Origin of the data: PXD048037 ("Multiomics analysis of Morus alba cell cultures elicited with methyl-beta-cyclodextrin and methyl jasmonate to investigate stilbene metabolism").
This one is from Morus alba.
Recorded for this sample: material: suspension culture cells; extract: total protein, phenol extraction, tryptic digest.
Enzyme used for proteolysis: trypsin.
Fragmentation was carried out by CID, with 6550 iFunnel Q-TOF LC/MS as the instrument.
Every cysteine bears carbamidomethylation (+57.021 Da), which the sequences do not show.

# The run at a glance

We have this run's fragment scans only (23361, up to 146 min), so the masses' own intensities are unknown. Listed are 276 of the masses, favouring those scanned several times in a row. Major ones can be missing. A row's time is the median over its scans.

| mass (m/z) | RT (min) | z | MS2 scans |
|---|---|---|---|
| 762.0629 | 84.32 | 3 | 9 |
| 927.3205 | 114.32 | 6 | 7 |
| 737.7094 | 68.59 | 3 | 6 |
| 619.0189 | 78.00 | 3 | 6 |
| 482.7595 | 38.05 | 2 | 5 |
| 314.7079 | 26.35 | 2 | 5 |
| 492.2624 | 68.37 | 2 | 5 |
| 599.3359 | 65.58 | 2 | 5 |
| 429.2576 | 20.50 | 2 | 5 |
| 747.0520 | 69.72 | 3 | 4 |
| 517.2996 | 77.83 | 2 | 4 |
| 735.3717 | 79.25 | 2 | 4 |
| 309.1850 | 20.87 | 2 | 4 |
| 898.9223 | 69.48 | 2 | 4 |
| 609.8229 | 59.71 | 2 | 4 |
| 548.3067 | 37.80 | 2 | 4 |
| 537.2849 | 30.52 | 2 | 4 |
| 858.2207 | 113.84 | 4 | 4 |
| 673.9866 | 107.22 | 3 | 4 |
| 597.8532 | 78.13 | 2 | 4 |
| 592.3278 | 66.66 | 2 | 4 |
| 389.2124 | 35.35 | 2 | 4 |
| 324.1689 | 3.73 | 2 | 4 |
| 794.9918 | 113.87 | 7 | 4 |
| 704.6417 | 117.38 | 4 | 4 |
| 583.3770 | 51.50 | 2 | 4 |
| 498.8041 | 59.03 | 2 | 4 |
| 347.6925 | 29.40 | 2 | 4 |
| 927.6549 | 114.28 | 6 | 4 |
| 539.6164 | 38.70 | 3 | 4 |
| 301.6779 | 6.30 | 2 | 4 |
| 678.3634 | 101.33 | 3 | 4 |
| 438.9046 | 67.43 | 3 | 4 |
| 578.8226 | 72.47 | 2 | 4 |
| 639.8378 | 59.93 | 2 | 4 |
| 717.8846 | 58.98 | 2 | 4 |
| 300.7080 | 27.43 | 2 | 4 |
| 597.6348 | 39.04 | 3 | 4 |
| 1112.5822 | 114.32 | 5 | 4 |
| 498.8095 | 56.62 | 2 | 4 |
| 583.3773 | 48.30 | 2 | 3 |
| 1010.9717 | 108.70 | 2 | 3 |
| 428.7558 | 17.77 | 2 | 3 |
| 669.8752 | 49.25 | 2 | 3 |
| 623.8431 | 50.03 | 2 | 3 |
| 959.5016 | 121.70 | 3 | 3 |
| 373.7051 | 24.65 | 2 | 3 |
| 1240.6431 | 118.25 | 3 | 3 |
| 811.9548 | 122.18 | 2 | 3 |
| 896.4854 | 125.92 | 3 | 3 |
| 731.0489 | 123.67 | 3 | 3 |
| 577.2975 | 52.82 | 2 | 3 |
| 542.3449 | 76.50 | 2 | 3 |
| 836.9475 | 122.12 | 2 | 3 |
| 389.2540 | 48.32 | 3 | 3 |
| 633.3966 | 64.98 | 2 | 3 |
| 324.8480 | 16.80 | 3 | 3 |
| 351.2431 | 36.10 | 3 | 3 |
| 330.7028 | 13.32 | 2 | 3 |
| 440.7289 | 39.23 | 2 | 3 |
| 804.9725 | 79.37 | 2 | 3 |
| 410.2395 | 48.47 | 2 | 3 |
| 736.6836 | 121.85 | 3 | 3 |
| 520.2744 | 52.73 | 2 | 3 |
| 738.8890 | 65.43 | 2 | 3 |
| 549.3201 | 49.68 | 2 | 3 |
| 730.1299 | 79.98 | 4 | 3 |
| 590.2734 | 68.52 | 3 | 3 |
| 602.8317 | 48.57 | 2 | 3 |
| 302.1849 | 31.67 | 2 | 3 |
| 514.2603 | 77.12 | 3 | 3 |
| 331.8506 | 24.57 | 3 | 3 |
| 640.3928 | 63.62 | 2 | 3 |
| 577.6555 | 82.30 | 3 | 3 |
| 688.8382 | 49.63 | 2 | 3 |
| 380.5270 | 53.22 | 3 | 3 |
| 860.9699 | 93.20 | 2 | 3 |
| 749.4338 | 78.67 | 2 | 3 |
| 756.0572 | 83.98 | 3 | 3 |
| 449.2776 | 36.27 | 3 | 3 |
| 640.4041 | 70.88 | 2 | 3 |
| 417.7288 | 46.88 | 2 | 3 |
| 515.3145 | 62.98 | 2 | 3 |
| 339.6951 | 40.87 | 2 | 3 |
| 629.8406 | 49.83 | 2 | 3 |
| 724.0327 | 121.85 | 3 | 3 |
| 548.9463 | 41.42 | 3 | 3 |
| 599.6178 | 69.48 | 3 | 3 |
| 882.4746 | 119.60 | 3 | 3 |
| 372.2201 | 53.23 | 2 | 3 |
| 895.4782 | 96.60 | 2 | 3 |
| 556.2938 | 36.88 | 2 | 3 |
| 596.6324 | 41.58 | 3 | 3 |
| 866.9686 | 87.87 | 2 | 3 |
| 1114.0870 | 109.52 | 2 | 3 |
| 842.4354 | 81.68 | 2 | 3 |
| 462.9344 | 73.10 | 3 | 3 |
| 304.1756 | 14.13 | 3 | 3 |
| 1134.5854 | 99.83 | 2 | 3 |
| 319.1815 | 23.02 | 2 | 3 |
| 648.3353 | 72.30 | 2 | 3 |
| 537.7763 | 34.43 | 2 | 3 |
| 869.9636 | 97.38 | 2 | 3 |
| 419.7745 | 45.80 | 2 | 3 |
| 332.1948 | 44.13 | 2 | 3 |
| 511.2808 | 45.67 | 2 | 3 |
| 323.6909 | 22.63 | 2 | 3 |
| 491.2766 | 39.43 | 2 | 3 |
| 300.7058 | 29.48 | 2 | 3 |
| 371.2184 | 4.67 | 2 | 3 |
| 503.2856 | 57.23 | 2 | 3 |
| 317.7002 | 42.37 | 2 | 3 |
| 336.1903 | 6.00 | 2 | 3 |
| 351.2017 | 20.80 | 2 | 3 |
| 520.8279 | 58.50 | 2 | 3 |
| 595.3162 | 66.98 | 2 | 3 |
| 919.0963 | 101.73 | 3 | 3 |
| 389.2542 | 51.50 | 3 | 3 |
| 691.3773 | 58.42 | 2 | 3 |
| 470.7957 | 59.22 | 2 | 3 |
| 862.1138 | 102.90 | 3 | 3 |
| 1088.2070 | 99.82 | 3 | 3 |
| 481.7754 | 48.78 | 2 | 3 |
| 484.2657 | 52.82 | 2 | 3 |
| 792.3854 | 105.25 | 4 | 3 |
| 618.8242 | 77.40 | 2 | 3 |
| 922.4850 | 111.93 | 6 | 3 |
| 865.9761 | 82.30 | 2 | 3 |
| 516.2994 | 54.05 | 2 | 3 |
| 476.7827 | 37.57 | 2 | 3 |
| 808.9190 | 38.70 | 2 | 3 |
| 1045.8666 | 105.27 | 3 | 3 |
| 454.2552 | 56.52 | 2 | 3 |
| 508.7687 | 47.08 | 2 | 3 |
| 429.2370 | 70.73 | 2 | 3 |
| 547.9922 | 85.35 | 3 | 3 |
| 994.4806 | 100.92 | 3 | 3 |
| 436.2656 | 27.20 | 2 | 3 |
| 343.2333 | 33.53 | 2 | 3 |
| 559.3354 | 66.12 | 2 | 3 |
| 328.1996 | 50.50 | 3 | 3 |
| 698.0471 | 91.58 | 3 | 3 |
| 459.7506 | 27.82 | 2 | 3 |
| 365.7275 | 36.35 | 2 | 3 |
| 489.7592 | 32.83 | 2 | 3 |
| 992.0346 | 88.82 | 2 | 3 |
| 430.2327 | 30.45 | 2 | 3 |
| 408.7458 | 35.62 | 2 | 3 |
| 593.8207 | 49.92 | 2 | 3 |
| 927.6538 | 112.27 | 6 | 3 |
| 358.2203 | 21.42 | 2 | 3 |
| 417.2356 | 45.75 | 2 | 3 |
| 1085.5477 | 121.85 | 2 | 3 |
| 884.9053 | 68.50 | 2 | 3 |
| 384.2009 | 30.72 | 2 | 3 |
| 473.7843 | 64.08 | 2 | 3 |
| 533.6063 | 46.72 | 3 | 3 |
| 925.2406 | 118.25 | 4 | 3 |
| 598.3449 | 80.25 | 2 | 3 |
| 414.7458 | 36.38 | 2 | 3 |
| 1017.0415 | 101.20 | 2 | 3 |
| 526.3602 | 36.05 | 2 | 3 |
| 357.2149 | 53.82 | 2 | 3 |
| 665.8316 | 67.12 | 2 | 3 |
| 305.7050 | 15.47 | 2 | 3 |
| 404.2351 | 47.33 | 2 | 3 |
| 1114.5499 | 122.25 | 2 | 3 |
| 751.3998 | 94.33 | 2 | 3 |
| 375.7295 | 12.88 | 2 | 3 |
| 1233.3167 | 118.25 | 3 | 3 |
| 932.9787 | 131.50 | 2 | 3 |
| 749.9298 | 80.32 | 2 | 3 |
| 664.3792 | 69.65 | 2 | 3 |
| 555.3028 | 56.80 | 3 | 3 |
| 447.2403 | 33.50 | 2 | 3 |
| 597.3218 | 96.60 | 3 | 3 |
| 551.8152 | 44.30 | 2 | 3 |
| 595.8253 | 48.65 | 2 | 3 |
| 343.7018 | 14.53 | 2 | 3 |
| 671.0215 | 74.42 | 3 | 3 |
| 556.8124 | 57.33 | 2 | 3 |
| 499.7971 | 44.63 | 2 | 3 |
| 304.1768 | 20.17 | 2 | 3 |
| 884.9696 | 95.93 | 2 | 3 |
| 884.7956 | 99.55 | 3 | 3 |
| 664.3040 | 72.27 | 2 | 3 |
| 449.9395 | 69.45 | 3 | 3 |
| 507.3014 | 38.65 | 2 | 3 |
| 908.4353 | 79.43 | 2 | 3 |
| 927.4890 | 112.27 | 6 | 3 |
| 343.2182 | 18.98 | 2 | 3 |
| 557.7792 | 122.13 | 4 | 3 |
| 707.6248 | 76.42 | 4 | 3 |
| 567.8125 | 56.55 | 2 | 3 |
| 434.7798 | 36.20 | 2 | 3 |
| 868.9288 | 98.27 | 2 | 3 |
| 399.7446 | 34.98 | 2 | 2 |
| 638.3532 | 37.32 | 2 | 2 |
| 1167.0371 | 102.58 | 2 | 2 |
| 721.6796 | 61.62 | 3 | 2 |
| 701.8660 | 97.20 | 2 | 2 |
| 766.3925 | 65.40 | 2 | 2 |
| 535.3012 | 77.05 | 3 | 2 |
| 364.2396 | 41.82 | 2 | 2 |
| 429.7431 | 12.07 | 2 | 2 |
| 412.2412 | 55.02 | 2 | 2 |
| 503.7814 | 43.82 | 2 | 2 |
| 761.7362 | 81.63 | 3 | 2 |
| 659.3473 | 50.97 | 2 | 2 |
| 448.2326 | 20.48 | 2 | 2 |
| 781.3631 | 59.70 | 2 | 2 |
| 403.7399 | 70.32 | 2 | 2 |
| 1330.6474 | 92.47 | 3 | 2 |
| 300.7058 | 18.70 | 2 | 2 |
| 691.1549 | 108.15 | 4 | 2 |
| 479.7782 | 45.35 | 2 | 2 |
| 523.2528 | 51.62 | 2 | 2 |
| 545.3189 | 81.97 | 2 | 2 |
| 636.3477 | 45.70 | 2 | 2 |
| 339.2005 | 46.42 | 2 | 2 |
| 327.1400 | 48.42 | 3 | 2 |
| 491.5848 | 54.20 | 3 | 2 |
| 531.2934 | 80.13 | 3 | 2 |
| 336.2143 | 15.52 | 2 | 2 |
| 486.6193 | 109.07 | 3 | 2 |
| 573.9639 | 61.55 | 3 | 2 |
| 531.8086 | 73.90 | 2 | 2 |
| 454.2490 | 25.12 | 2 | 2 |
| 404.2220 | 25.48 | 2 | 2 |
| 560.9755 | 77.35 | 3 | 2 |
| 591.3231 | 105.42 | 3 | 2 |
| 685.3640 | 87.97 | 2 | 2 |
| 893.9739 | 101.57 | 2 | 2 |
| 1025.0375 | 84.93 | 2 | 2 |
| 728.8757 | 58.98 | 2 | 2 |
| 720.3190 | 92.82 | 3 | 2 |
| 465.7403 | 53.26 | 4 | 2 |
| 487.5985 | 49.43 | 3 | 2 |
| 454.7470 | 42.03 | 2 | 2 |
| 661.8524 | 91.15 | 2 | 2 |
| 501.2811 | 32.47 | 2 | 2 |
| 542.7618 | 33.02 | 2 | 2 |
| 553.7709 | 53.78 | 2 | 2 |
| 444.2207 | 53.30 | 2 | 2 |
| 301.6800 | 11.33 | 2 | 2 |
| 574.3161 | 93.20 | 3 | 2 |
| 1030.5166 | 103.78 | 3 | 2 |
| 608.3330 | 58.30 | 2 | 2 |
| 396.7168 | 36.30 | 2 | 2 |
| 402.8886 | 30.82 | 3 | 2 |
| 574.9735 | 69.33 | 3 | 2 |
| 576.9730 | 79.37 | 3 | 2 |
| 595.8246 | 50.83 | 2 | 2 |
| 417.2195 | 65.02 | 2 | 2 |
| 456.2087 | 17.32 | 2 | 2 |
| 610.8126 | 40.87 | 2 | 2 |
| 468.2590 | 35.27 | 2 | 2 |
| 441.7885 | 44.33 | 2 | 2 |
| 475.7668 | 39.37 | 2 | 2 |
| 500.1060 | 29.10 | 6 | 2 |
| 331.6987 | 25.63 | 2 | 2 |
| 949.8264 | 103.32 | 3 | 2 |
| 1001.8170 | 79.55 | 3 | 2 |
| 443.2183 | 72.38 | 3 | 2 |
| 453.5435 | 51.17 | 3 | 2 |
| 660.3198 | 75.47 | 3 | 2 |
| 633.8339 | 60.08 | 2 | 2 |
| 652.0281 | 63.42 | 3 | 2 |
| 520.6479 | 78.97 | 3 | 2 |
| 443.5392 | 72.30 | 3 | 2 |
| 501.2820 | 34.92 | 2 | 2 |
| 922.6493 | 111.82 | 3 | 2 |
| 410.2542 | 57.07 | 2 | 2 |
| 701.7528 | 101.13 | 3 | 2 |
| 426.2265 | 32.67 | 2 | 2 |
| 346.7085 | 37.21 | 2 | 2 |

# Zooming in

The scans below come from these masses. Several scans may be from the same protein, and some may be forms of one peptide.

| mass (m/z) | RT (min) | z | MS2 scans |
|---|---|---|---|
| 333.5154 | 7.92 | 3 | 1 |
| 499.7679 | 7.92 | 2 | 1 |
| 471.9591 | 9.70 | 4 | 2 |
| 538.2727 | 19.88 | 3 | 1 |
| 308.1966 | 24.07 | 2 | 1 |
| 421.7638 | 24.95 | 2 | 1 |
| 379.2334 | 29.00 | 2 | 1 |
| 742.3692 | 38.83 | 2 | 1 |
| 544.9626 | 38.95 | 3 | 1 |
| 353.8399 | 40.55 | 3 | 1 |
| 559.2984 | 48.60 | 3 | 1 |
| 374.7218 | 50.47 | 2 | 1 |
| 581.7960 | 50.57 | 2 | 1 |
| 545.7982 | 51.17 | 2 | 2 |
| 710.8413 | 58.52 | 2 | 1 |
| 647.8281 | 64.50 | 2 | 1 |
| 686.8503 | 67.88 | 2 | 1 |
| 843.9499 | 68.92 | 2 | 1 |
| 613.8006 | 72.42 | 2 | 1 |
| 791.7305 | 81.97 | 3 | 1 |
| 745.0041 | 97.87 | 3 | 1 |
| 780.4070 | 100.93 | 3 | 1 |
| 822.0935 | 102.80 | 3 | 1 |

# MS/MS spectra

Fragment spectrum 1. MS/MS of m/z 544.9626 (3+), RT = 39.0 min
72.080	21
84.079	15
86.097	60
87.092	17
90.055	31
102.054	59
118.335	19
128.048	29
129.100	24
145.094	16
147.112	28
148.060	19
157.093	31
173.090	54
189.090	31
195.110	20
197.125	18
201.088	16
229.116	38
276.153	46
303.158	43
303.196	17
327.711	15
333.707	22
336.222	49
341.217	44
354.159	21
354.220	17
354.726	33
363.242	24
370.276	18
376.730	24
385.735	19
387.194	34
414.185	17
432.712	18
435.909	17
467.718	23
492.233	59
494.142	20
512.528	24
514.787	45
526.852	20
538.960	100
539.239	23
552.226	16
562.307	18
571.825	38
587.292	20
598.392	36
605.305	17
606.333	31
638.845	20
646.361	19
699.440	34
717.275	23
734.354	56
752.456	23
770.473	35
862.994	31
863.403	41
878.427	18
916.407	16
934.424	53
Match: KKLDLTAEELSEEK, probability 0.99
Ion assignments:
72.080	21	?
84.079	15	imm(K-NH3)
86.097	60	imm(L/I)
87.092	17	?
90.055	31	?
102.054	59	imm(E)
118.335	19	?
128.048	29	?
129.100	24	b(2)++
145.094	16	?
147.112	28	y(1)
148.060	19	?
157.093	31	?
173.090	54	internal TA
189.090	31	?
195.110	20	?
197.125	18	?
201.088	16	?
229.116	38	internal LD
276.153	46	y(2)
303.158	43	y(5)++
303.196	17	?
327.711	15	?
333.707	22	?
336.222	49	?
341.217	44	b(6)-H2O++
354.159	21	?
354.220	17	?
354.726	33	?
363.242	24	?
370.276	18	b(3)
376.730	24	b(7)-H2O++
385.735	19	b(7)++
387.194	34	y(3)-H2O
414.185	17	?
432.712	18	?
435.909	17	?
467.718	23	y(8)++
492.233	59	y(4)
494.142	20	?
512.528	24	?
514.787	45	b(9)++
526.852	20	?
538.960	100	precursor-H2O+++
539.239	23	?
552.226	16	?
562.307	18	b(10)-H2O++
571.825	38	?
587.292	20	y(5)-H2O
598.392	36	b(5)
605.305	17	y(5)
606.333	31	b(11)-NH3++
638.845	20	?
646.361	19	?
699.440	34	b(6)
717.275	23	?
734.354	56	y(6)
752.456	23	b(7)-H2O
770.473	35	b(7)
862.994	31	?
863.403	41	y(7)
878.427	18	?
916.407	16	y(8)-H2O
934.424	53	y(8)

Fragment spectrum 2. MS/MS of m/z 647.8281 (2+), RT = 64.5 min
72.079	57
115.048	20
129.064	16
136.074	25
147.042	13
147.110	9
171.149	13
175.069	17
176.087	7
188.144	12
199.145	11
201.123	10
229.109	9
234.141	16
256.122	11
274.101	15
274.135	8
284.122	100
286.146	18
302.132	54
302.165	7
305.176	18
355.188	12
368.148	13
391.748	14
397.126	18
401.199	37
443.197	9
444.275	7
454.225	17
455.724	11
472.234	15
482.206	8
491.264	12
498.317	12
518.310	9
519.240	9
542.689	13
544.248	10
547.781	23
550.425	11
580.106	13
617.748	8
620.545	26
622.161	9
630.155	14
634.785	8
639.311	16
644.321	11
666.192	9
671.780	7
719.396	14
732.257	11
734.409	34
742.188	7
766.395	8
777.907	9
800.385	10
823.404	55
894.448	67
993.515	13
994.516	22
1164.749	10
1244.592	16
Match: DSVVAGFQWASK, probability 0.99
Ion assignments:
72.079	57	imm(V)
115.048	20	?
129.064	16	internal AG
136.074	25	?
147.042	13	?
147.110	9	y(1)
171.149	13	internal VV-CO
175.069	17	a(2)
176.087	7	?
188.144	12	?
199.145	11	internal VV
201.123	10	?
229.109	9	?
234.141	16	y(2)
256.122	11	?
274.101	15	?
274.135	8	a(3)
284.122	100	b(3)-H2O
286.146	18	?
302.132	54	b(3)
302.165	7	?
305.176	18	y(3)
355.188	12	?
368.148	13	?
391.748	14	?
397.126	18	?
401.199	37	b(4)
443.197	9	?
444.275	7	?
454.225	17	b(5)-H2O
455.724	11	?
472.234	15	b(5)
482.206	8	?
491.264	12	y(4)
498.317	12	?
518.310	9	?
519.240	9	?
542.689	13	?
544.248	10	?
547.781	23	?
550.425	11	?
580.106	13	?
617.748	8	?
620.545	26	?
622.161	9	?
630.155	14	?
634.785	8	?
639.311	16	precursor-NH3++
644.321	11	?
666.192	9	?
671.780	7	?
719.396	14	?
732.257	11	?
734.409	34	?
742.188	7	?
766.395	8	y(6)
777.907	9	?
800.385	10	?
823.404	55	y(7)
894.448	67	y(8)
993.515	13	y(9)
994.516	22	?
1164.749	10	?
1244.592	16	?

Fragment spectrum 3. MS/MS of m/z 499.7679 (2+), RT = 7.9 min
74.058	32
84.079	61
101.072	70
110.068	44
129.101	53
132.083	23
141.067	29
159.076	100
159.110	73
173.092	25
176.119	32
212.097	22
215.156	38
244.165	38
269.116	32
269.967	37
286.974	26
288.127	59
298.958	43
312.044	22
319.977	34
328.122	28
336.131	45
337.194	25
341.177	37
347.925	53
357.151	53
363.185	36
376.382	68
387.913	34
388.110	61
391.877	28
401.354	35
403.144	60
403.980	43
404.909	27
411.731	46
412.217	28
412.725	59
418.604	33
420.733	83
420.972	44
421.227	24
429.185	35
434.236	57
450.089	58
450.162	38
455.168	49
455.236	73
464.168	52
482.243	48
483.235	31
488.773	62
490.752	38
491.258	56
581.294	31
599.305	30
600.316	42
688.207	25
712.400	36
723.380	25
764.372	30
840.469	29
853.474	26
Match: GTQLVHSEK, probability 0.98
Ion assignments:
74.058	32	?
84.079	61	imm(K-NH3)
101.072	70	imm(Q)
110.068	44	?
129.101	53	y(1)-H2O
132.083	23	?
141.067	29	b(2)-H2O
159.076	100	b(2)
159.110	73	?
173.092	25	?
176.119	32	?
212.097	22	?
215.156	38	?
244.165	38	?
269.116	32	?
269.967	37	?
286.974	26	?
288.127	59	?
298.958	43	?
312.044	22	?
319.977	34	?
328.122	28	?
336.131	45	?
337.194	25	?
341.177	37	?
347.925	53	?
357.151	53	?
363.185	36	y(3)
376.382	68	?
387.913	34	?
388.110	61	?
391.877	28	?
401.354	35	?
403.144	60	?
403.980	43	?
404.909	27	?
411.731	46	y(7)-H2O++
412.217	28	y(7)-NH3++
412.725	59	?
418.604	33	?
420.733	83	y(7)++
420.972	44	?
421.227	24	?
429.185	35	?
434.236	57	?
450.089	58	?
450.162	38	?
455.168	49	?
455.236	73	?
464.168	52	?
482.243	48	y(4)-H2O
483.235	31	?
488.773	62	?
490.752	38	precursor-H2O++
491.258	56	precursor-NH3++
581.294	31	y(5)-H2O
599.305	30	y(5)
600.316	42	?
688.207	25	?
712.400	36	y(6)
723.380	25	b(7)
764.372	30	?
840.469	29	y(7)
853.474	26	?

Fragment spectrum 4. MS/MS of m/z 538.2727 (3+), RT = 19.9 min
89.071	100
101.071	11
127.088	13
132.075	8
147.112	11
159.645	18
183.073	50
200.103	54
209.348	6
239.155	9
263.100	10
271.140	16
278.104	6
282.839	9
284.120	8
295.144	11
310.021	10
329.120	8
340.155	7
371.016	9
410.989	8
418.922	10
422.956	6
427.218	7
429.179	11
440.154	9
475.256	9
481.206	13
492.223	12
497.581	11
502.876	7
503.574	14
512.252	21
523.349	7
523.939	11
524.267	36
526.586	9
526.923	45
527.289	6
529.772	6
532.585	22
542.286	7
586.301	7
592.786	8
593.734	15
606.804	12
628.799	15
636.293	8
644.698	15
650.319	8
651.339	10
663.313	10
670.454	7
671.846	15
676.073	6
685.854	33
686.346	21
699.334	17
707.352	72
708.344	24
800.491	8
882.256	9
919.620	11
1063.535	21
Match: unknown

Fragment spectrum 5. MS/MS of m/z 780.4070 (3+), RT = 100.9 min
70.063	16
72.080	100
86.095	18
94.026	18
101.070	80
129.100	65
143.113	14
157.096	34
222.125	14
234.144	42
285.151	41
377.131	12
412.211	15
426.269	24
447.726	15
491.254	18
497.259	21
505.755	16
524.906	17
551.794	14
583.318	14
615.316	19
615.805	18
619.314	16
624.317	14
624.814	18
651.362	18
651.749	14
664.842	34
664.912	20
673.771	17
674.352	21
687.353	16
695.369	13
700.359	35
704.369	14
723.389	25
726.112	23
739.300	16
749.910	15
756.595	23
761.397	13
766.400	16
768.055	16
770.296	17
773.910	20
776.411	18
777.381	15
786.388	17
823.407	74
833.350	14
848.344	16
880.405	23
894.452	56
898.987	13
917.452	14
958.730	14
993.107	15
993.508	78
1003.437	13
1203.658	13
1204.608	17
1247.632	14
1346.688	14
Against scan 2, this peptide measures about 1044.56 Da heavier. The peaks in common include that scan's y(2), y(4), y(6), y(7), y(8) and y(9). Moved by the same mass: scan 2's b(3) to 1346.688 (b(12) here).
Match: GVQYLNEIKDSVVAGFQWASK, probability 0.99
Ion assignments:
70.063	16	?
72.080	100	imm(V)
86.095	18	imm(L/I)
94.026	18	?
101.070	80	imm(Q)
129.100	65	a(2)
143.113	14	?
157.096	34	b(2)
222.125	14	?
234.144	42	y(2)
285.151	41	b(3)
377.131	12	?
412.211	15	y(7)++
426.269	24	?
447.726	15	y(8)++
491.254	18	y(4)
497.259	21	y(9)++
505.755	16	?
524.906	17	?
551.794	14	?
583.318	14	?
615.316	19	b(11)-H2O++
615.805	18	b(11)-NH3++
619.314	16	y(5)
624.317	14	b(11)++
624.814	18	b(11)++ 13C
651.362	18	?
651.749	14	?
664.842	34	b(12)-H2O++
664.912	20	?
673.771	17	?
674.352	21	?
687.353	16	?
695.369	13	?
700.359	35	?
704.369	14	?
723.389	25	b(13)++
726.112	23	?
739.300	16	?
749.910	15	b(14)-H2O++
756.595	23	?
761.397	13	y(20)+++
766.400	16	y(6)
768.055	16	?
770.296	17	?
773.910	20	?
776.411	18	?
777.381	15	?
786.388	17	b(7)-H2O
823.407	74	y(7)
833.350	14	?
848.344	16	?
880.405	23	?
894.452	56	y(8)
898.987	13	?
917.452	14	?
958.730	14	?
993.107	15	?
993.508	78	y(9)
1003.437	13	?
1203.658	13	?
1204.608	17	?
1247.632	14	b(11)
1346.688	14	b(12)

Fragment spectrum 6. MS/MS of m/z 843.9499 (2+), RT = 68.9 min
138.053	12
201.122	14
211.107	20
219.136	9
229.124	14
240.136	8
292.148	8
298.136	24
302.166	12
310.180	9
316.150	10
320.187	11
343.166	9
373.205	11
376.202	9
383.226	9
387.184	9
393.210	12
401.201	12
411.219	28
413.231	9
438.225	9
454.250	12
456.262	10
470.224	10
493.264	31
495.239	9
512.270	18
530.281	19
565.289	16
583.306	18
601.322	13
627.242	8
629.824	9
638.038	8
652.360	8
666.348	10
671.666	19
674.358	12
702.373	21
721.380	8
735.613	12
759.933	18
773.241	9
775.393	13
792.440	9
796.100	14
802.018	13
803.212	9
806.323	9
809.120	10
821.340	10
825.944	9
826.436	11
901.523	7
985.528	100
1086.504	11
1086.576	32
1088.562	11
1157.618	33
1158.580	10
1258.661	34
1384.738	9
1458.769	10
Match: EVSLTATPLTAEVAER, probability 0.99
Ion assignments:
138.053	12	?
201.122	14	a(2)
211.107	20	b(2)-H2O
219.136	9	?
229.124	14	?
240.136	8	?
292.148	8	?
298.136	24	b(3)-H2O
302.166	12	?
310.180	9	?
316.150	10	b(3)
320.187	11	?
343.166	9	?
373.205	11	internal SLTA
376.202	9	?
383.226	9	internal ATPL
387.184	9	?
393.210	12	?
401.201	12	internal TAEV
411.219	28	b(4)-H2O
413.231	9	?
438.225	9	?
454.250	12	?
456.262	10	y(4)-H2O
470.224	10	?
493.264	31	y(9)++
495.239	9	?
512.270	18	b(5)-H2O
530.281	19	b(5)
565.289	16	?
583.306	18	b(6)-H2O
601.322	13	b(6)
627.242	8	?
629.824	9	y(12)++
638.038	8	?
652.360	8	?
666.348	10	?
671.666	19	?
674.358	12	y(6)
702.373	21	b(7)
721.380	8	y(14)-NH3++
735.613	12	?
759.933	18	?
773.241	9	?
775.393	13	y(7)
792.440	9	?
796.100	14	?
802.018	13	?
803.212	9	?
806.323	9	?
809.120	10	?
821.340	10	?
825.944	9	?
826.436	11	?
901.523	7	?
985.528	100	y(9)
1086.504	11	?
1086.576	32	y(10)
1088.562	11	?
1157.618	33	y(11)
1158.580	10	?
1258.661	34	y(12)
1384.738	9	?
1458.769	10	y(14)

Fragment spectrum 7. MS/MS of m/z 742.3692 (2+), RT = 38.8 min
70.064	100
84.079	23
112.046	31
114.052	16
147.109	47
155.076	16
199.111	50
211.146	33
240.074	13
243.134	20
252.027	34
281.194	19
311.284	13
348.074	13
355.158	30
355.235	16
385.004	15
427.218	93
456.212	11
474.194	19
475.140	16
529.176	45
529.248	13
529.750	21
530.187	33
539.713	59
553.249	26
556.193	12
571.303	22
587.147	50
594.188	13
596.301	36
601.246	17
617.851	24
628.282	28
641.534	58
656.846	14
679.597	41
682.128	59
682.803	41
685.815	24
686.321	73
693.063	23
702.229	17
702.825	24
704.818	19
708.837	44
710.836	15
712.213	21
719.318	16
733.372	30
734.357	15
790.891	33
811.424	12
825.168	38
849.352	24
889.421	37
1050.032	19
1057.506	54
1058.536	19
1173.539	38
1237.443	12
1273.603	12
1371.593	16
Match: IPTDPAAVEENEAK, probability 0.90
Ion assignments:
70.064	100	imm(P)
84.079	23	?
112.046	31	?
114.052	16	?
147.109	47	?
155.076	16	?
199.111	50	?
211.146	33	b(2)
240.074	13	?
243.134	20	?
252.027	34	?
281.194	19	?
311.284	13	?
348.074	13	?
355.158	30	internal DPAA
355.235	16	?
385.004	15	?
427.218	93	b(4)
456.212	11	?
474.194	19	?
475.140	16	?
529.176	45	?
529.248	13	?
529.750	21	?
530.187	33	?
539.713	59	?
553.249	26	?
556.193	12	?
571.303	22	?
587.147	50	?
594.188	13	?
596.301	36	?
601.246	17	?
617.851	24	?
628.282	28	y(12)-H2O++
641.534	58	?
656.846	14	?
679.597	41	?
682.128	59	?
682.803	41	?
685.815	24	y(13)++
686.321	73	?
693.063	23	?
702.229	17	?
702.825	24	?
704.818	19	?
708.837	44	?
710.836	15	?
712.213	21	?
719.318	16	y(6)
733.372	30	precursor-H2O++
734.357	15	?
790.891	33	?
811.424	12	?
825.168	38	?
849.352	24	?
889.421	37	y(8)
1050.032	19	?
1057.506	54	y(10)
1058.536	19	?
1173.539	38	?
1237.443	12	?
1273.603	12	y(12)
1371.593	16	?

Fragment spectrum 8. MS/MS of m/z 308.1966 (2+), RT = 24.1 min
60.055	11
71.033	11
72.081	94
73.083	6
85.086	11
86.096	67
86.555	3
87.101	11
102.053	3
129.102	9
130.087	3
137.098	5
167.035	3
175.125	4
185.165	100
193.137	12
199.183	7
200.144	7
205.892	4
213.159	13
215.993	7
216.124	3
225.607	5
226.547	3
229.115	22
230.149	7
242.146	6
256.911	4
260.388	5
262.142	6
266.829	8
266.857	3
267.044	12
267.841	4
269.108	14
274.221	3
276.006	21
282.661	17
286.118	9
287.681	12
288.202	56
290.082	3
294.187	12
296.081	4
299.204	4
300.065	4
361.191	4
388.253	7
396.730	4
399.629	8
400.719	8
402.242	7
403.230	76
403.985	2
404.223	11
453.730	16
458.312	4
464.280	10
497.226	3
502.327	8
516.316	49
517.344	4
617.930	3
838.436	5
Match: no reliable match

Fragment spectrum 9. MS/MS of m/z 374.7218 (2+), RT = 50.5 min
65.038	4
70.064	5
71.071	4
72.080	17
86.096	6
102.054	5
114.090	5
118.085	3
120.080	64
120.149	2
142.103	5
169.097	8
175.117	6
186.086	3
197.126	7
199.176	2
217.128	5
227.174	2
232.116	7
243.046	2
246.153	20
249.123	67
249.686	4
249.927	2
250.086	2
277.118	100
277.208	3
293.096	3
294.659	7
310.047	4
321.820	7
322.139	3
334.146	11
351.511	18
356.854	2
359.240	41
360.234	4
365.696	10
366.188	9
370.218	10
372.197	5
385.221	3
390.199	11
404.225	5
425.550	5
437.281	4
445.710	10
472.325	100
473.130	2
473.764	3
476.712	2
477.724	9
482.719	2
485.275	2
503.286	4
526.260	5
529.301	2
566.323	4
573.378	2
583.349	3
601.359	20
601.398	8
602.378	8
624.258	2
Match: unassigned

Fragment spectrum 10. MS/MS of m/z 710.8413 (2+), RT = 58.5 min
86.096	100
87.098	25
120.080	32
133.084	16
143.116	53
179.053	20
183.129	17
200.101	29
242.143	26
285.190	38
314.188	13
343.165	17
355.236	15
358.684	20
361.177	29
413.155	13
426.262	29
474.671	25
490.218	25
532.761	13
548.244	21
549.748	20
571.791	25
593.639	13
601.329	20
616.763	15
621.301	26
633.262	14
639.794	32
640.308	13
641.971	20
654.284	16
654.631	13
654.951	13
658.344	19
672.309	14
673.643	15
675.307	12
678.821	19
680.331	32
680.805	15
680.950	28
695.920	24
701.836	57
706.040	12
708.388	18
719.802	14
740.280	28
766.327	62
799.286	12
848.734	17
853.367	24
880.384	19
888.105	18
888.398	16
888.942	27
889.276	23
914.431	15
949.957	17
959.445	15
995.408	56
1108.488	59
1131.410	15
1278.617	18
Match: AAGILDNFEEGER, probability 0.99
Ion assignments:
86.096	100	imm(L/I)
87.098	25	imm(L/I) 13C
120.080	32	imm(F)
133.084	16	?
143.116	53	?
179.053	20	?
183.129	17	?
200.101	29	b(3)
242.143	26	?
285.190	38	?
314.188	13	?
343.165	17	y(3)-H2O
355.236	15	?
358.684	20	?
361.177	29	y(3)
413.155	13	?
426.262	29	b(5)
474.671	25	?
490.218	25	y(4)
532.761	13	?
548.244	21	?
549.748	20	?
571.791	25	?
593.639	13	?
601.329	20	?
616.763	15	?
621.301	26	?
633.262	14	?
639.794	32	y(11)++
640.308	13	?
641.971	20	?
654.284	16	?
654.631	13	?
654.951	13	?
658.344	19	?
672.309	14	?
673.643	15	?
675.307	12	y(12)++
678.821	19	?
680.331	32	?
680.805	15	?
680.950	28	?
695.920	24	?
701.836	57	precursor-H2O++
706.040	12	?
708.388	18	?
719.802	14	?
740.280	28	?
766.327	62	y(6)
799.286	12	?
848.734	17	?
853.367	24	?
880.384	19	y(7)
888.105	18	?
888.398	16	?
888.942	27	?
889.276	23	?
914.431	15	b(9)-NH3
949.957	17	?
959.445	15	?
995.408	56	y(8)
1108.488	59	y(9)
1131.410	15	?
1278.617	18	y(11)

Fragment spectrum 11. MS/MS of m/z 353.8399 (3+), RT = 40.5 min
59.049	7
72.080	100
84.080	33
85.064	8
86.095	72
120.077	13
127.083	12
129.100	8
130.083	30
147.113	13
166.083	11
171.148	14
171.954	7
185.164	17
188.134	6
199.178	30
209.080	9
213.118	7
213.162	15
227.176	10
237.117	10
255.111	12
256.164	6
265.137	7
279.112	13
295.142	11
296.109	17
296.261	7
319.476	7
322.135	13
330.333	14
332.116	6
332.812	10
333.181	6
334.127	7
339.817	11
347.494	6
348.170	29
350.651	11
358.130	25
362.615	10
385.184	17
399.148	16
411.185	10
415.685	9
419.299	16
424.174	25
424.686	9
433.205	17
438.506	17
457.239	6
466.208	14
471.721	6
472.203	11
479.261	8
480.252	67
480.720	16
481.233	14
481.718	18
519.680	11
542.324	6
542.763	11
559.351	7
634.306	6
Match: none found

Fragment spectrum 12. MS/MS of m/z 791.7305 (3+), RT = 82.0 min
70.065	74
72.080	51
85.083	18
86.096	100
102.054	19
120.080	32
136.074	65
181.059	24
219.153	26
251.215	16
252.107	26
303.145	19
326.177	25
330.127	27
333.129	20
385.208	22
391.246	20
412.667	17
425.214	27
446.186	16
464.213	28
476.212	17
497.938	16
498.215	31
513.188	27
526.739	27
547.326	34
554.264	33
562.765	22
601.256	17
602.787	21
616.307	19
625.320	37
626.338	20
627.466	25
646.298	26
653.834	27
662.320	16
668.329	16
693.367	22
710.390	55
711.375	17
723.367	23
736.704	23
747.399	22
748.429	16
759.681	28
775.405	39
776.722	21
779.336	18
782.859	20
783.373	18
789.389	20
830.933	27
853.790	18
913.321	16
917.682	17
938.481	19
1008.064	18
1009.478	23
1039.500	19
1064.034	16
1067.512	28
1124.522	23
Match: YRVENLYEGPLDDVYSTAIR, probability 0.90
Ion assignments:
70.065	74	imm(P)
72.080	51	imm(V)
85.083	18	?
86.096	100	imm(L/I)
102.054	19	imm(E)
120.080	32	?
136.074	65	imm(Y)
181.059	24	?
219.153	26	?
251.215	16	?
252.107	26	?
303.145	19	b(2)-NH3
326.177	25	?
330.127	27	internal DDV
333.129	20	?
385.208	22	?
391.246	20	a(3)
412.667	17	?
425.214	27	?
446.186	16	?
464.213	28	?
476.212	17	?
497.938	16	?
498.215	31	?
513.188	27	?
526.739	27	?
547.326	34	y(5)
554.264	33	b(9)-NH3++
562.765	22	b(9)++
601.256	17	?
602.787	21	b(10)-NH3++
616.307	19	y(11)-H2O++
625.320	37	y(11)++
626.338	20	?
627.466	25	?
646.298	26	?
653.834	27	y(12)++
662.320	16	b(5)
668.329	16	?
693.367	22	y(6)-NH3
710.390	55	y(6)
711.375	17	?
723.367	23	?
736.704	23	?
747.399	22	?
748.429	16	?
759.681	28	?
775.405	39	b(6)
776.722	21	?
779.336	18	?
782.859	20	b(13)++
783.373	18	?
789.389	20	?
830.933	27	?
853.790	18	?
913.321	16	?
917.682	17	?
938.481	19	b(7)
1008.064	18	?
1009.478	23	?
1039.500	19	y(9)
1064.034	16	?
1067.512	28	b(8)
1124.522	23	b(9)

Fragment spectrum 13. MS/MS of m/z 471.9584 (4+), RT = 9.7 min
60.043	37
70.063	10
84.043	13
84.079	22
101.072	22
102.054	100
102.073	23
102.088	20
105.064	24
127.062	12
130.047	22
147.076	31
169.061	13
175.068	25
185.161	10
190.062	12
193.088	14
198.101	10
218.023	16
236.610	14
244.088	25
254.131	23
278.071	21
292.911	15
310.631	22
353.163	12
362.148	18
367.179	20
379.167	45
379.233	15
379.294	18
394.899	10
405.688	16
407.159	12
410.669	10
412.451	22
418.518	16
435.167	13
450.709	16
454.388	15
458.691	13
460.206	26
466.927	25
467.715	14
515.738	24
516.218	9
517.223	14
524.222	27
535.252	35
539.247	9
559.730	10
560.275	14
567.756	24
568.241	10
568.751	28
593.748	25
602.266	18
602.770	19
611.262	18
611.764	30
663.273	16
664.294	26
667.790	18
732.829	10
Match: KNEYESSQGEHGSGYGR, probability 0.90
Ion assignments:
60.043	37	imm(S)
70.063	10	?
84.043	13	imm(E-H2O)
84.079	22	?
101.072	22	imm(Q)
102.054	100	imm(E)
102.073	23	?
102.088	20	?
105.064	24	?
127.062	12	?
130.047	22	?
147.076	31	?
169.061	13	?
175.068	25	?
185.161	10	?
190.062	12	?
193.088	14	?
198.101	10	?
218.023	16	?
236.610	14	?
244.088	25	?
254.131	23	?
278.071	21	?
292.911	15	?
310.631	22	?
353.163	12	?
362.148	18	?
367.179	20	y(7)++
379.167	45	?
379.233	15	?
379.294	18	?
394.899	10	?
405.688	16	?
407.159	12	?
410.669	10	b(7)-H2O++
412.451	22	?
418.518	16	?
435.167	13	?
450.709	16	?
454.388	15	?
458.691	13	?
460.206	26	y(9)++
466.927	25	?
467.715	14	?
515.738	24	?
516.218	9	?
517.223	14	?
524.222	27	?
535.252	35	b(4)
539.247	9	y(5)
559.730	10	?
560.275	14	?
567.756	24	y(11)++
568.241	10	b(10)-NH3++
568.751	28	?
593.748	25	?
602.266	18	y(12)-H2O++
602.770	19	y(12)-H2O++ 13C
611.262	18	y(12)++
611.764	30	?
663.273	16	?
664.294	26	b(5)
667.790	18	?
732.829	10	?

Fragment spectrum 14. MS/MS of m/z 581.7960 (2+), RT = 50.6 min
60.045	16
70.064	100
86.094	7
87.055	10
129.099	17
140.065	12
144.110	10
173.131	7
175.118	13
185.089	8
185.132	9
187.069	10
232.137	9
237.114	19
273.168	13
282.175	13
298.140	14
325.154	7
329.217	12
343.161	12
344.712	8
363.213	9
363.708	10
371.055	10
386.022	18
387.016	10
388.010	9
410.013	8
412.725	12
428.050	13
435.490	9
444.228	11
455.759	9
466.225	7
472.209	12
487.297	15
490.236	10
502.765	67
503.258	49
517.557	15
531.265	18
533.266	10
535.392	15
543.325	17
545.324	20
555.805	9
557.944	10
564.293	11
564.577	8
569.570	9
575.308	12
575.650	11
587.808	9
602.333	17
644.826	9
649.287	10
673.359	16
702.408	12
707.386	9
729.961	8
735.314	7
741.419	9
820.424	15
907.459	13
Match: TGPSFADAALGR, probability 0.99
Ion assignments:
60.045	16	imm(S)
70.064	100	imm(P)
86.094	7	imm(L/I)
87.055	10	?
129.099	17	?
140.065	12	?
144.110	10	?
173.131	7	?
175.118	13	y(1)
185.089	8	?
185.132	9	?
187.069	10	?
232.137	9	y(2)
237.114	19	?
273.168	13	?
282.175	13	?
298.140	14	?
325.154	7	b(4)-H2O
329.217	12	?
343.161	12	b(4)
344.712	8	?
363.213	9	?
363.708	10	?
371.055	10	?
386.022	18	?
387.016	10	?
388.010	9	?
410.013	8	?
412.725	12	?
428.050	13	?
435.490	9	?
444.228	11	?
455.759	9	?
466.225	7	?
472.209	12	?
487.297	15	y(5)
490.236	10	b(5)
502.765	67	y(10)++
503.258	49	?
517.557	15	?
531.265	18	y(11)++
533.266	10	?
535.392	15	?
543.325	17	?
545.324	20	?
555.805	9	?
557.944	10	?
564.293	11	?
564.577	8	?
569.570	9	?
575.308	12	?
575.650	11	?
587.808	9	?
602.333	17	y(6)
644.826	9	?
649.287	10	?
673.359	16	y(7)
702.408	12	?
707.386	9	?
729.961	8	?
735.314	7	?
741.419	9	?
820.424	15	y(8)
907.459	13	y(9)

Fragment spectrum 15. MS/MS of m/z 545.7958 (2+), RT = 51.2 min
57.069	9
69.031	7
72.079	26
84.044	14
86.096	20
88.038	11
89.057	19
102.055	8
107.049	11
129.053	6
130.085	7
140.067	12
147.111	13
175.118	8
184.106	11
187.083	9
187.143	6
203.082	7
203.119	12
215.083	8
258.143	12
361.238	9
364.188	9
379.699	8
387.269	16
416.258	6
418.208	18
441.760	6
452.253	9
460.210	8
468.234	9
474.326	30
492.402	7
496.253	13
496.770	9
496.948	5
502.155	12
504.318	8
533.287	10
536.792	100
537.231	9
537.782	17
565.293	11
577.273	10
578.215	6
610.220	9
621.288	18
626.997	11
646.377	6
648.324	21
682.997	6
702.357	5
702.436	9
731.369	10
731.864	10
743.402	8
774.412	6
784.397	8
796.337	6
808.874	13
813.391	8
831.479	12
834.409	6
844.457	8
Match: QMEEVLTIK, probability 0.99
Ion assignments:
57.069	9	?
69.031	7	?
72.079	26	imm(V)
84.044	14	imm(E-H2O)
86.096	20	imm(L/I)
88.038	11	?
89.057	19	?
102.055	8	imm(E)
107.049	11	?
129.053	6	?
130.085	7	y(1)-NH3
140.067	12	?
147.111	13	y(1)
175.118	8	?
184.106	11	?
187.083	9	?
187.143	6	?
203.082	7	?
203.119	12	?
215.083	8	?
258.143	12	?
361.238	9	?
364.188	9	?
379.699	8	?
387.269	16	?
416.258	6	?
418.208	18	?
441.760	6	?
452.253	9	?
460.210	8	?
468.234	9	?
474.326	30	y(4)
492.402	7	?
496.253	13	?
496.770	9	?
496.948	5	?
502.155	12	?
504.318	8	?
533.287	10	?
536.792	100	precursor-H2O++
537.231	9	?
537.782	17	?
565.293	11	?
577.273	10	?
578.215	6	?
610.220	9	?
621.288	18	?
626.997	11	?
646.377	6	?
648.324	21	?
682.997	6	?
702.357	5	?
702.436	9	y(6)
731.369	10	?
731.864	10	?
743.402	8	?
774.412	6	?
784.397	8	?
796.337	6	?
808.874	13	?
813.391	8	?
831.479	12	y(7)
834.409	6	?
844.457	8	?

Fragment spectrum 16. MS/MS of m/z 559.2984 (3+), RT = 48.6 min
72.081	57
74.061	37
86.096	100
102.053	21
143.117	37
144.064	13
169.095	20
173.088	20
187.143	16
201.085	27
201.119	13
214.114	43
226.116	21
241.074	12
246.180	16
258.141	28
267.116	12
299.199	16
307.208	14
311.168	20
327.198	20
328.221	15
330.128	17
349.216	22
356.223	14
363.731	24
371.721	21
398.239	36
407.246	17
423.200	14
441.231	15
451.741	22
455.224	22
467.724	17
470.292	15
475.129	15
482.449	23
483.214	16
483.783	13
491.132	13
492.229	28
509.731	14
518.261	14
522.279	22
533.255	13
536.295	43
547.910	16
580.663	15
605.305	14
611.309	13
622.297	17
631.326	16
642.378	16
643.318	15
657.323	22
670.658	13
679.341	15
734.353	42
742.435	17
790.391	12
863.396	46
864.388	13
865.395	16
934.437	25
Match: no confident match

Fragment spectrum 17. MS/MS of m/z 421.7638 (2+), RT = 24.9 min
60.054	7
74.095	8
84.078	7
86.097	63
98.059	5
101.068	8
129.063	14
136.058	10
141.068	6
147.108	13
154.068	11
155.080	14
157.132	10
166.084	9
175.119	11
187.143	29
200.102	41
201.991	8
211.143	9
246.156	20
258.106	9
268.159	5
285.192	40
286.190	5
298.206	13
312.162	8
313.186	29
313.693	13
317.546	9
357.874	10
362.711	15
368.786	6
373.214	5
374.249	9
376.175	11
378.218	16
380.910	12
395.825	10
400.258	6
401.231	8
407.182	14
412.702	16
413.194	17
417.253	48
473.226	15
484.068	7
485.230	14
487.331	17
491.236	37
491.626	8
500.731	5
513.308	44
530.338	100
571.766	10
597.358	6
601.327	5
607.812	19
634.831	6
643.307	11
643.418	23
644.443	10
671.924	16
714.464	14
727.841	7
Match: GAAIIK(carb)AR, probability 0.90
Ion assignments:
60.054	7	?
74.095	8	?
84.078	7	?
86.097	63	imm(L/I)
98.059	5	?
101.068	8	?
129.063	14	?
136.058	10	?
141.068	6	?
147.108	13	?
154.068	11	?
155.080	14	?
157.132	10	?
166.084	9	?
175.119	11	y(1)
187.143	29	?
200.102	41	b(3)
201.991	8	?
211.143	9	?
246.156	20	y(2)
258.106	9	?
268.159	5	?
285.192	40	a(4)
286.190	5	?
298.206	13	?
312.162	8	?
313.186	29	b(4)
313.693	13	?
317.546	9	?
357.874	10	?
362.711	15	?
368.786	6	?
373.214	5	?
374.249	9	?
376.175	11	?
378.218	16	?
380.910	12	?
395.825	10	?
400.258	6	?
401.231	8	?
407.182	14	?
412.702	16	?
413.194	17	?
417.253	48	y(3)
473.226	15	?
484.068	7	?
485.230	14	?
487.331	17	?
491.236	37	?
491.626	8	?
500.731	5	?
513.308	44	y(4)-NH3
530.338	100	y(4)
571.766	10	?
597.358	6	?
601.327	5	?
607.812	19	?
634.831	6	?
643.307	11	?
643.418	23	y(5)
644.443	10	?
671.924	16	?
714.464	14	y(6)
727.841	7	?

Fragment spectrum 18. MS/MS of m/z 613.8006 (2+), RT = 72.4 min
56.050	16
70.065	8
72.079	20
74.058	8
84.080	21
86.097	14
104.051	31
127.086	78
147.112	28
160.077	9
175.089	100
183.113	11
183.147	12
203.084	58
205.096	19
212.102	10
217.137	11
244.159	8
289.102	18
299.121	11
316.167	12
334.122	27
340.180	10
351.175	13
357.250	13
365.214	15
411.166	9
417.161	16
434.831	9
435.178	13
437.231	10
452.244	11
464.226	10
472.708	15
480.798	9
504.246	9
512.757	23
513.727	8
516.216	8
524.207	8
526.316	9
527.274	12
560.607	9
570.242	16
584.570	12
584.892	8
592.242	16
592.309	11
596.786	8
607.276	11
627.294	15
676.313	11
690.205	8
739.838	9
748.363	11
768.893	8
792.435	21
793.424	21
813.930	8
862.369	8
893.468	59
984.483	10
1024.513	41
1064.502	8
Match: AMMTDLAQAFK, probability 0.98
Ion assignments:
56.050	16	?
70.065	8	?
72.079	20	?
74.058	8	?
84.080	21	imm(K-NH3)
86.097	14	imm(L/I)
104.051	31	imm(M)
127.086	78	?
147.112	28	y(1)
160.077	9	?
175.089	100	a(2)
183.113	11	?
183.147	12	?
203.084	58	b(2)
205.096	19	?
212.102	10	?
217.137	11	?
244.159	8	?
289.102	18	?
299.121	11	?
316.167	12	?
334.122	27	b(3)
340.180	10	?
351.175	13	?
357.250	13	?
365.214	15	y(3)
411.166	9	?
417.161	16	b(4)-H2O
434.831	9	?
435.178	13	b(4)
437.231	10	?
452.244	11	?
464.226	10	?
472.708	15	?
480.798	9	?
504.246	9	y(9)-NH3++
512.757	23	y(9)++
513.727	8	?
516.216	8	?
524.207	8	?
526.316	9	?
527.274	12	?
560.607	9	?
570.242	16	?
584.570	12	?
584.892	8	?
592.242	16	?
592.309	11	?
596.786	8	?
607.276	11	?
627.294	15	?
676.313	11	?
690.205	8	?
739.838	9	?
748.363	11	?
768.893	8	?
792.435	21	y(7)
793.424	21	?
813.930	8	?
862.369	8	b(8)
893.468	59	y(8)
984.483	10	?
1024.513	41	y(9)
1064.502	8	?

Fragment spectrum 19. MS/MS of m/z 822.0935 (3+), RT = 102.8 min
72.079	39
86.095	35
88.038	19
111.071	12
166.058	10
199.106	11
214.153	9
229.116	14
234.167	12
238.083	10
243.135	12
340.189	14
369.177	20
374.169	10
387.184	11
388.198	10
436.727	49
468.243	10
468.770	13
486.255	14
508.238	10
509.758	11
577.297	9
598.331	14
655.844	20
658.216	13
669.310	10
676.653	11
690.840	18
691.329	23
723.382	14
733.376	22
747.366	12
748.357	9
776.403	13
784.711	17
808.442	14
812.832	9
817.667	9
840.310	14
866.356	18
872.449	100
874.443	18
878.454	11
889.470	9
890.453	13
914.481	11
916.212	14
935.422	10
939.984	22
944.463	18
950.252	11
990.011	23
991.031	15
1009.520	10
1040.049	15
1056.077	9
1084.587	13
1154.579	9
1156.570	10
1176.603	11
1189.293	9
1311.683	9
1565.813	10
Match: LGSEVTVVEFAPEIVPSLDGEVR + a sodium ion in place of a proton (+21.982 Da) (site open), probability 0.40; another sequence or form, probability 0.60
Ion assignments:
72.079	39	imm(V)
86.095	35	imm(L/I)
88.038	19	imm(D)
111.071	12	?
166.058	10	?
199.106	11	?
214.153	9	?
229.116	14	?
234.167	12	?
238.083	10	?
243.135	12	?
340.189	14	internal PEI
369.177	20	b(4)-H2O
374.169	10	?
387.184	11	b(4)
388.198	10	y(7)++
436.727	49	y(8)++
468.243	10	b(5)-H2O
468.770	13	?
486.255	14	b(5)
508.238	10	?
509.758	11	?
577.297	9	?
598.331	14	y(11)-H2O++
655.844	20	y(12)++
658.216	13	?
669.310	10	?
676.653	11	?
690.840	18	?
691.329	23	?
723.382	14	?
733.376	22	?
747.366	12	?
748.357	9	?
776.403	13	?
784.711	17	?
808.442	14	?
812.832	9	?
817.667	9	?
840.310	14	?
866.356	18	?
872.449	100	y(8)
874.443	18	?
878.454	11	?
889.470	9	?
890.453	13	?
914.481	11	?
916.212	14	?
935.422	10	?
939.984	22	?
944.463	18	?
950.252	11	?
990.011	23	y(18)++
991.031	15	?
1009.520	10	?
1040.049	15	?
1056.077	9	?
1084.587	13	y(10)
1154.579	9	b(11)
1156.570	10	?
1176.603	11	?
1189.293	9	?
1311.683	9	?
1565.813	10	?

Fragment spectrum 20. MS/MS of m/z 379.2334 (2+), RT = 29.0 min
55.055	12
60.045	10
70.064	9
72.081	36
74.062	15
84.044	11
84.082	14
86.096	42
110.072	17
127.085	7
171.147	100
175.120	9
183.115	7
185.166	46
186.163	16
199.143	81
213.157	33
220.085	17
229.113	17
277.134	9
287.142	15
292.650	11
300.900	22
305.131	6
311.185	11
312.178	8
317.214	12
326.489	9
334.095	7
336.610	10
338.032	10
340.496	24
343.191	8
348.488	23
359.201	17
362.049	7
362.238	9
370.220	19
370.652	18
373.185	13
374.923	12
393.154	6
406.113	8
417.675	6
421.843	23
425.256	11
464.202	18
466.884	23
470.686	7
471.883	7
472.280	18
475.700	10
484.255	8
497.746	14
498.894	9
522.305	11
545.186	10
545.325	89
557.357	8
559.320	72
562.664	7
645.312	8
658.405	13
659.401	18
Match: VVSLPSR, probability 0.90
Ion assignments:
55.055	12	?
60.045	10	imm(S)
70.064	9	imm(P)
72.081	36	imm(V)
74.062	15	?
84.044	11	?
84.082	14	?
86.096	42	imm(L/I)
110.072	17	?
127.085	7	?
171.147	100	a(2)
175.120	9	y(1)
183.115	7	?
185.166	46	?
186.163	16	?
199.143	81	b(2)
213.157	33	?
220.085	17	?
229.113	17	?
277.134	9	?
287.142	15	?
292.650	11	?
300.900	22	?
305.131	6	?
311.185	11	?
312.178	8	?
317.214	12	?
326.489	9	?
334.095	7	?
336.610	10	?
338.032	10	?
340.496	24	?
343.191	8	?
348.488	23	?
359.201	17	y(3)
362.049	7	?
362.238	9	?
370.220	19	precursor-H2O++
370.652	18	?
373.185	13	?
374.923	12	?
393.154	6	?
406.113	8	?
417.675	6	?
421.843	23	?
425.256	11	?
464.202	18	?
466.884	23	?
470.686	7	?
471.883	7	?
472.280	18	y(4)
475.700	10	?
484.255	8	?
497.746	14	?
498.894	9	?
522.305	11	?
545.186	10	?
545.325	89	?
557.357	8	?
559.320	72	y(5)
562.664	7	?
645.312	8	?
658.405	13	?
659.401	18	?

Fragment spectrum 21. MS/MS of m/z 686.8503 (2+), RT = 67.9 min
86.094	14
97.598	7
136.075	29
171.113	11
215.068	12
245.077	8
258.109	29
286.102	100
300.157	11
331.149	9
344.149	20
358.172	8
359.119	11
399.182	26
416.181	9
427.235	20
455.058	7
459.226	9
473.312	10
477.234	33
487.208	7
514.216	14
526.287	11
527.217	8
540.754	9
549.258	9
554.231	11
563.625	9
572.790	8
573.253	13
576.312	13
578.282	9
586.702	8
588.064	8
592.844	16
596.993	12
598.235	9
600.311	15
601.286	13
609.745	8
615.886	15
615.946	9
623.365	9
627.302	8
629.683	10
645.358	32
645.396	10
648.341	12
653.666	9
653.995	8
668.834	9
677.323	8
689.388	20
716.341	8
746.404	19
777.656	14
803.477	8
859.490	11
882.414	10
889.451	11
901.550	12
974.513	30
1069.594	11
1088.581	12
Match: (ac)-GDAIDLTGDGGVIK, probability 0.99
Ion assignments:
86.094	14	imm(L/I)
97.598	7	?
136.075	29	?
171.113	11	?
215.068	12	b(2)
245.077	8	?
258.109	29	a(3)
286.102	100	b(3)
300.157	11	internal DAI
331.149	9	?
344.149	20	?
358.172	8	?
359.119	11	?
399.182	26	b(4)
416.181	9	?
427.235	20	?
455.058	7	?
459.226	9	?
473.312	10	y(5)
477.234	33	?
487.208	7	?
514.216	14	b(5)
526.287	11	?
527.217	8	?
540.754	9	?
549.258	9	?
554.231	11	?
563.625	9	?
572.790	8	?
573.253	13	?
576.312	13	?
578.282	9	?
586.702	8	?
588.064	8	?
592.844	16	?
596.993	12	?
598.235	9	?
600.311	15	?
601.286	13	?
609.745	8	?
615.886	15	?
615.946	9	?
623.365	9	?
627.302	8	b(6)
629.683	10	?
645.358	32	y(7)
645.396	10	?
648.341	12	?
653.666	9	?
653.995	8	?
668.834	9	?
677.323	8	?
689.388	20	?
716.341	8	?
746.404	19	y(8)
777.656	14	?
803.477	8	?
859.490	11	y(9)
882.414	10	?
889.451	11	?
901.550	12	?
974.513	30	y(10)
1069.594	11	y(11)-H2O
1088.581	12	?

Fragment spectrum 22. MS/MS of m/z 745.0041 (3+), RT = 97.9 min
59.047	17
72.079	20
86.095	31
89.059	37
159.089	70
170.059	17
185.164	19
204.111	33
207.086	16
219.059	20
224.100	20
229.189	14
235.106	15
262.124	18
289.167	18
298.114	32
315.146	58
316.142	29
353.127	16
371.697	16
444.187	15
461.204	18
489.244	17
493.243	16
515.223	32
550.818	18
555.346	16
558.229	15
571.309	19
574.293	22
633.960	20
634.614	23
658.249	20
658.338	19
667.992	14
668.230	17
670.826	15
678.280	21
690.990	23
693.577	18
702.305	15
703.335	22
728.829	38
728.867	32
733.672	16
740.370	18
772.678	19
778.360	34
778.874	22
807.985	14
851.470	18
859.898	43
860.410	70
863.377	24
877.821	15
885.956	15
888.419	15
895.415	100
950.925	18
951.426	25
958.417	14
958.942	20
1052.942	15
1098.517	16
Match: (ac)-SWQAYVDDHLLCEIDGNR, probability 0.99
Ion assignments:
59.047	17	?
72.079	20	imm(V)
86.095	31	imm(L/I)
89.059	37	?
159.089	70	?
170.059	17	?
185.164	19	?
204.111	33	?
207.086	16	?
219.059	20	?
224.100	20	?
229.189	14	?
235.106	15	?
262.124	18	?
289.167	18	y(2)
298.114	32	b(2)-H2O
315.146	58	?
316.142	29	?
353.127	16	?
371.697	16	?
444.187	15	b(3)
461.204	18	y(4)
489.244	17	?
493.243	16	?
515.223	32	b(4)
550.818	18	?
555.346	16	?
558.229	15	?
571.309	19	?
574.293	22	y(5)
633.960	20	?
634.614	23	?
658.249	20	?
658.338	19	?
667.992	14	?
668.230	17	?
670.826	15	?
678.280	21	b(5)
690.990	23	?
693.577	18	?
702.305	15	?
703.335	22	y(6)
728.829	38	y(12)++
728.867	32	?
733.672	16	?
740.370	18	?
772.678	19	?
778.360	34	y(13)++
778.874	22	?
807.985	14	?
851.470	18	?
859.898	43	y(14)++
860.410	70	?
863.377	24	y(7)
877.821	15	?
885.956	15	?
888.419	15	?
895.415	100	y(15)++
950.925	18	y(16)-NH3++
951.426	25	y(16)-NH3++ 13C
958.417	14	?
958.942	20	?
1052.942	15	?
1098.517	16	?

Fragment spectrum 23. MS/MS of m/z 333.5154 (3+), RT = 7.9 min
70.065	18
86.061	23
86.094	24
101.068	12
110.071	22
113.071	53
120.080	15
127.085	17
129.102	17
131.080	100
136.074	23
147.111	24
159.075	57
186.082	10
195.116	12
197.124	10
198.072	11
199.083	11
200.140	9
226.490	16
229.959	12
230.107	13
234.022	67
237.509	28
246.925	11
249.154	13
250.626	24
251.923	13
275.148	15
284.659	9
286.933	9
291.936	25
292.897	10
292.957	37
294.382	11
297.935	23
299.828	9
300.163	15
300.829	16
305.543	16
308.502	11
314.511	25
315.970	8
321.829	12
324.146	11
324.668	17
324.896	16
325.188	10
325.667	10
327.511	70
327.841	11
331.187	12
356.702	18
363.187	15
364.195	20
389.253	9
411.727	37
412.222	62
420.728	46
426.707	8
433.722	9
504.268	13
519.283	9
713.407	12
The same neutral mass as scan 3, in a different charge state and at about the same time. Recurring here: that scan's b(2), y(3) and y(7)++.
Match: GTQLVHSEK, probability 0.95
Ion assignments:
70.065	18	?
86.061	23	?
86.094	24	imm(L/I)
101.068	12	?
110.071	22	imm(H)
113.071	53	?
120.080	15	?
127.085	17	?
129.102	17	y(1)-H2O
131.080	100	a(2)
136.074	23	?
147.111	24	y(1)
159.075	57	b(2)
186.082	10	?
195.116	12	?
197.124	10	?
198.072	11	?
199.083	11	?
200.140	9	?
226.490	16	?
229.959	12	?
230.107	13	?
234.022	67	?
237.509	28	?
246.925	11	?
249.154	13	?
250.626	24	y(4)++
251.923	13	?
275.148	15	?
284.659	9	?
286.933	9	?
291.936	25	?
292.897	10	?
292.957	37	?
294.382	11	?
297.935	23	?
299.828	9	?
300.163	15	y(5)++
300.829	16	?
305.543	16	?
308.502	11	?
314.511	25	?
315.970	8	?
321.829	12	?
324.146	11	?
324.668	17	?
324.896	16	?
325.188	10	?
325.667	10	?
327.511	70	precursor-H2O+++
327.841	11	precursor-NH3+++
331.187	12	?
356.702	18	y(6)++
363.187	15	y(3)
364.195	20	?
389.253	9	?
411.727	37	y(7)-H2O++
412.222	62	y(7)-NH3++
420.728	46	y(7)++
426.707	8	b(8)++
433.722	9	?
504.268	13	?
519.283	9	?
713.407	12	?

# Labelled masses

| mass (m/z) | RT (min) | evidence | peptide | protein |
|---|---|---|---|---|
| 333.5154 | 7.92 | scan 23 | GTQLVHSEK | glutathione transferase (W9QLQ7) |
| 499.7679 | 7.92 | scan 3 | GTQLVHSEK | glutathione transferase (W9QLQ7) |
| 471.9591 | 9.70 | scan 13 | KNEYESSQGEHGSGYGR | Pro-resilin (W9QPR4) |
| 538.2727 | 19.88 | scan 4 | no label | - |
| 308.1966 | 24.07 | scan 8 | no label | - |
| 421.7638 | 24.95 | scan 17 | GAAIIK(carb)AR | Malate dehydrogenase (W9RPQ1) |
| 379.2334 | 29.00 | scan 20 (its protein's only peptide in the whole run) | VVSLPSR | AT-rich interactive domain-containing protein 3 (W9S9N4) (rests on one peptide) |
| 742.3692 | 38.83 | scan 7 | IPTDPAAVEENEAK | glutathione transferase (W9QLQ7) |
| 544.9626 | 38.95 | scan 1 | KKLDLTAEELSEEK | Malate dehydrogenase (W9RPQ1) |
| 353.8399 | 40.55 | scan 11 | no label | - |
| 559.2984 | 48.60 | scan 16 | no label | - |
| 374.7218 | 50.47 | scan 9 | no label | - |
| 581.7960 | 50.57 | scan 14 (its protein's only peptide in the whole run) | TGPSFADAALGR | GRAM domain-containing protein (W9RTP8) (rests on one peptide) |
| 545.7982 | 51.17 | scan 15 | QMEEVLTIK | Iron-sulfur cluster assembly protein (W9RQC1) |
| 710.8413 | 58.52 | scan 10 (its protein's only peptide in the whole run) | AAGILDNFEEGER | NADH-ubiquinone reductase complex 1 MLRQ subunit (W9RCF6) (rests on one peptide) |
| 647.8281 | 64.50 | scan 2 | DSVVAGFQWASK | Elongation factor 2 (W9R0F3) |
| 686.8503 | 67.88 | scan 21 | (ac)-GDAIDLTGDGGVIK | peptidylprolyl isomerase (W9RQL9) |
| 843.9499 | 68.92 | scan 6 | EVSLTATPLTAEVAER | 3-hydroxybutyryl-CoA dehydratase (W9SEF1) |
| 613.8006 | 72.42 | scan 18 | AMMTDLAQAFK | a variant or close relative of 3-hydroxybutyryl-CoA dehydratase (W9SEF1) |
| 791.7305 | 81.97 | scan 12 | YRVENLYEGPLDDVYSTAIR | Elongation factor 2 (W9R0F3) |
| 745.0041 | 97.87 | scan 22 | (ac)-SWQAYVDDHLLCEIDGNR | Profilin (W9R775) |
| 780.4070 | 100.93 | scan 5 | GVQYLNEIKDSVVAGFQWASK | Elongation factor 2 (W9R0F3) |
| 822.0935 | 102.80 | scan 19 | LGSEVTVVEFAPEIVPSLDGEVR with a sodium ion in place of a proton (+21.982 Da); the site is not settled (only a guess) | Dihydrolipoyl dehydrogenase (W9R882), if the peptide is right |

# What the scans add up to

- Scans 1 and 17: 2 peptides of Malate dehydrogenase (L484_021433, W9RPQ1, Morus notabilis). These scans cover residues 233-240 and 312-325 of its 333 residues.
- Scans 2, 5 and 12: 3 peptides of Elongation factor 2 (L484_016271, W9R0F3, Morus notabilis). These scans cover residues 387-406 and 691-711 of its 881 residues.
- Scans 3, 7 and 23: 2 peptides of glutathione transferase (L484_009076, W9QLQ7, Morus notabilis). These scans cover residues 127-135 and 171-184 of its 257 residues.
- Scans 6 and 18: 2 peptides of 3-hydroxybutyryl-CoA dehydratase (L484_009258, W9SEF1, Morus notabilis) or of its close relatives.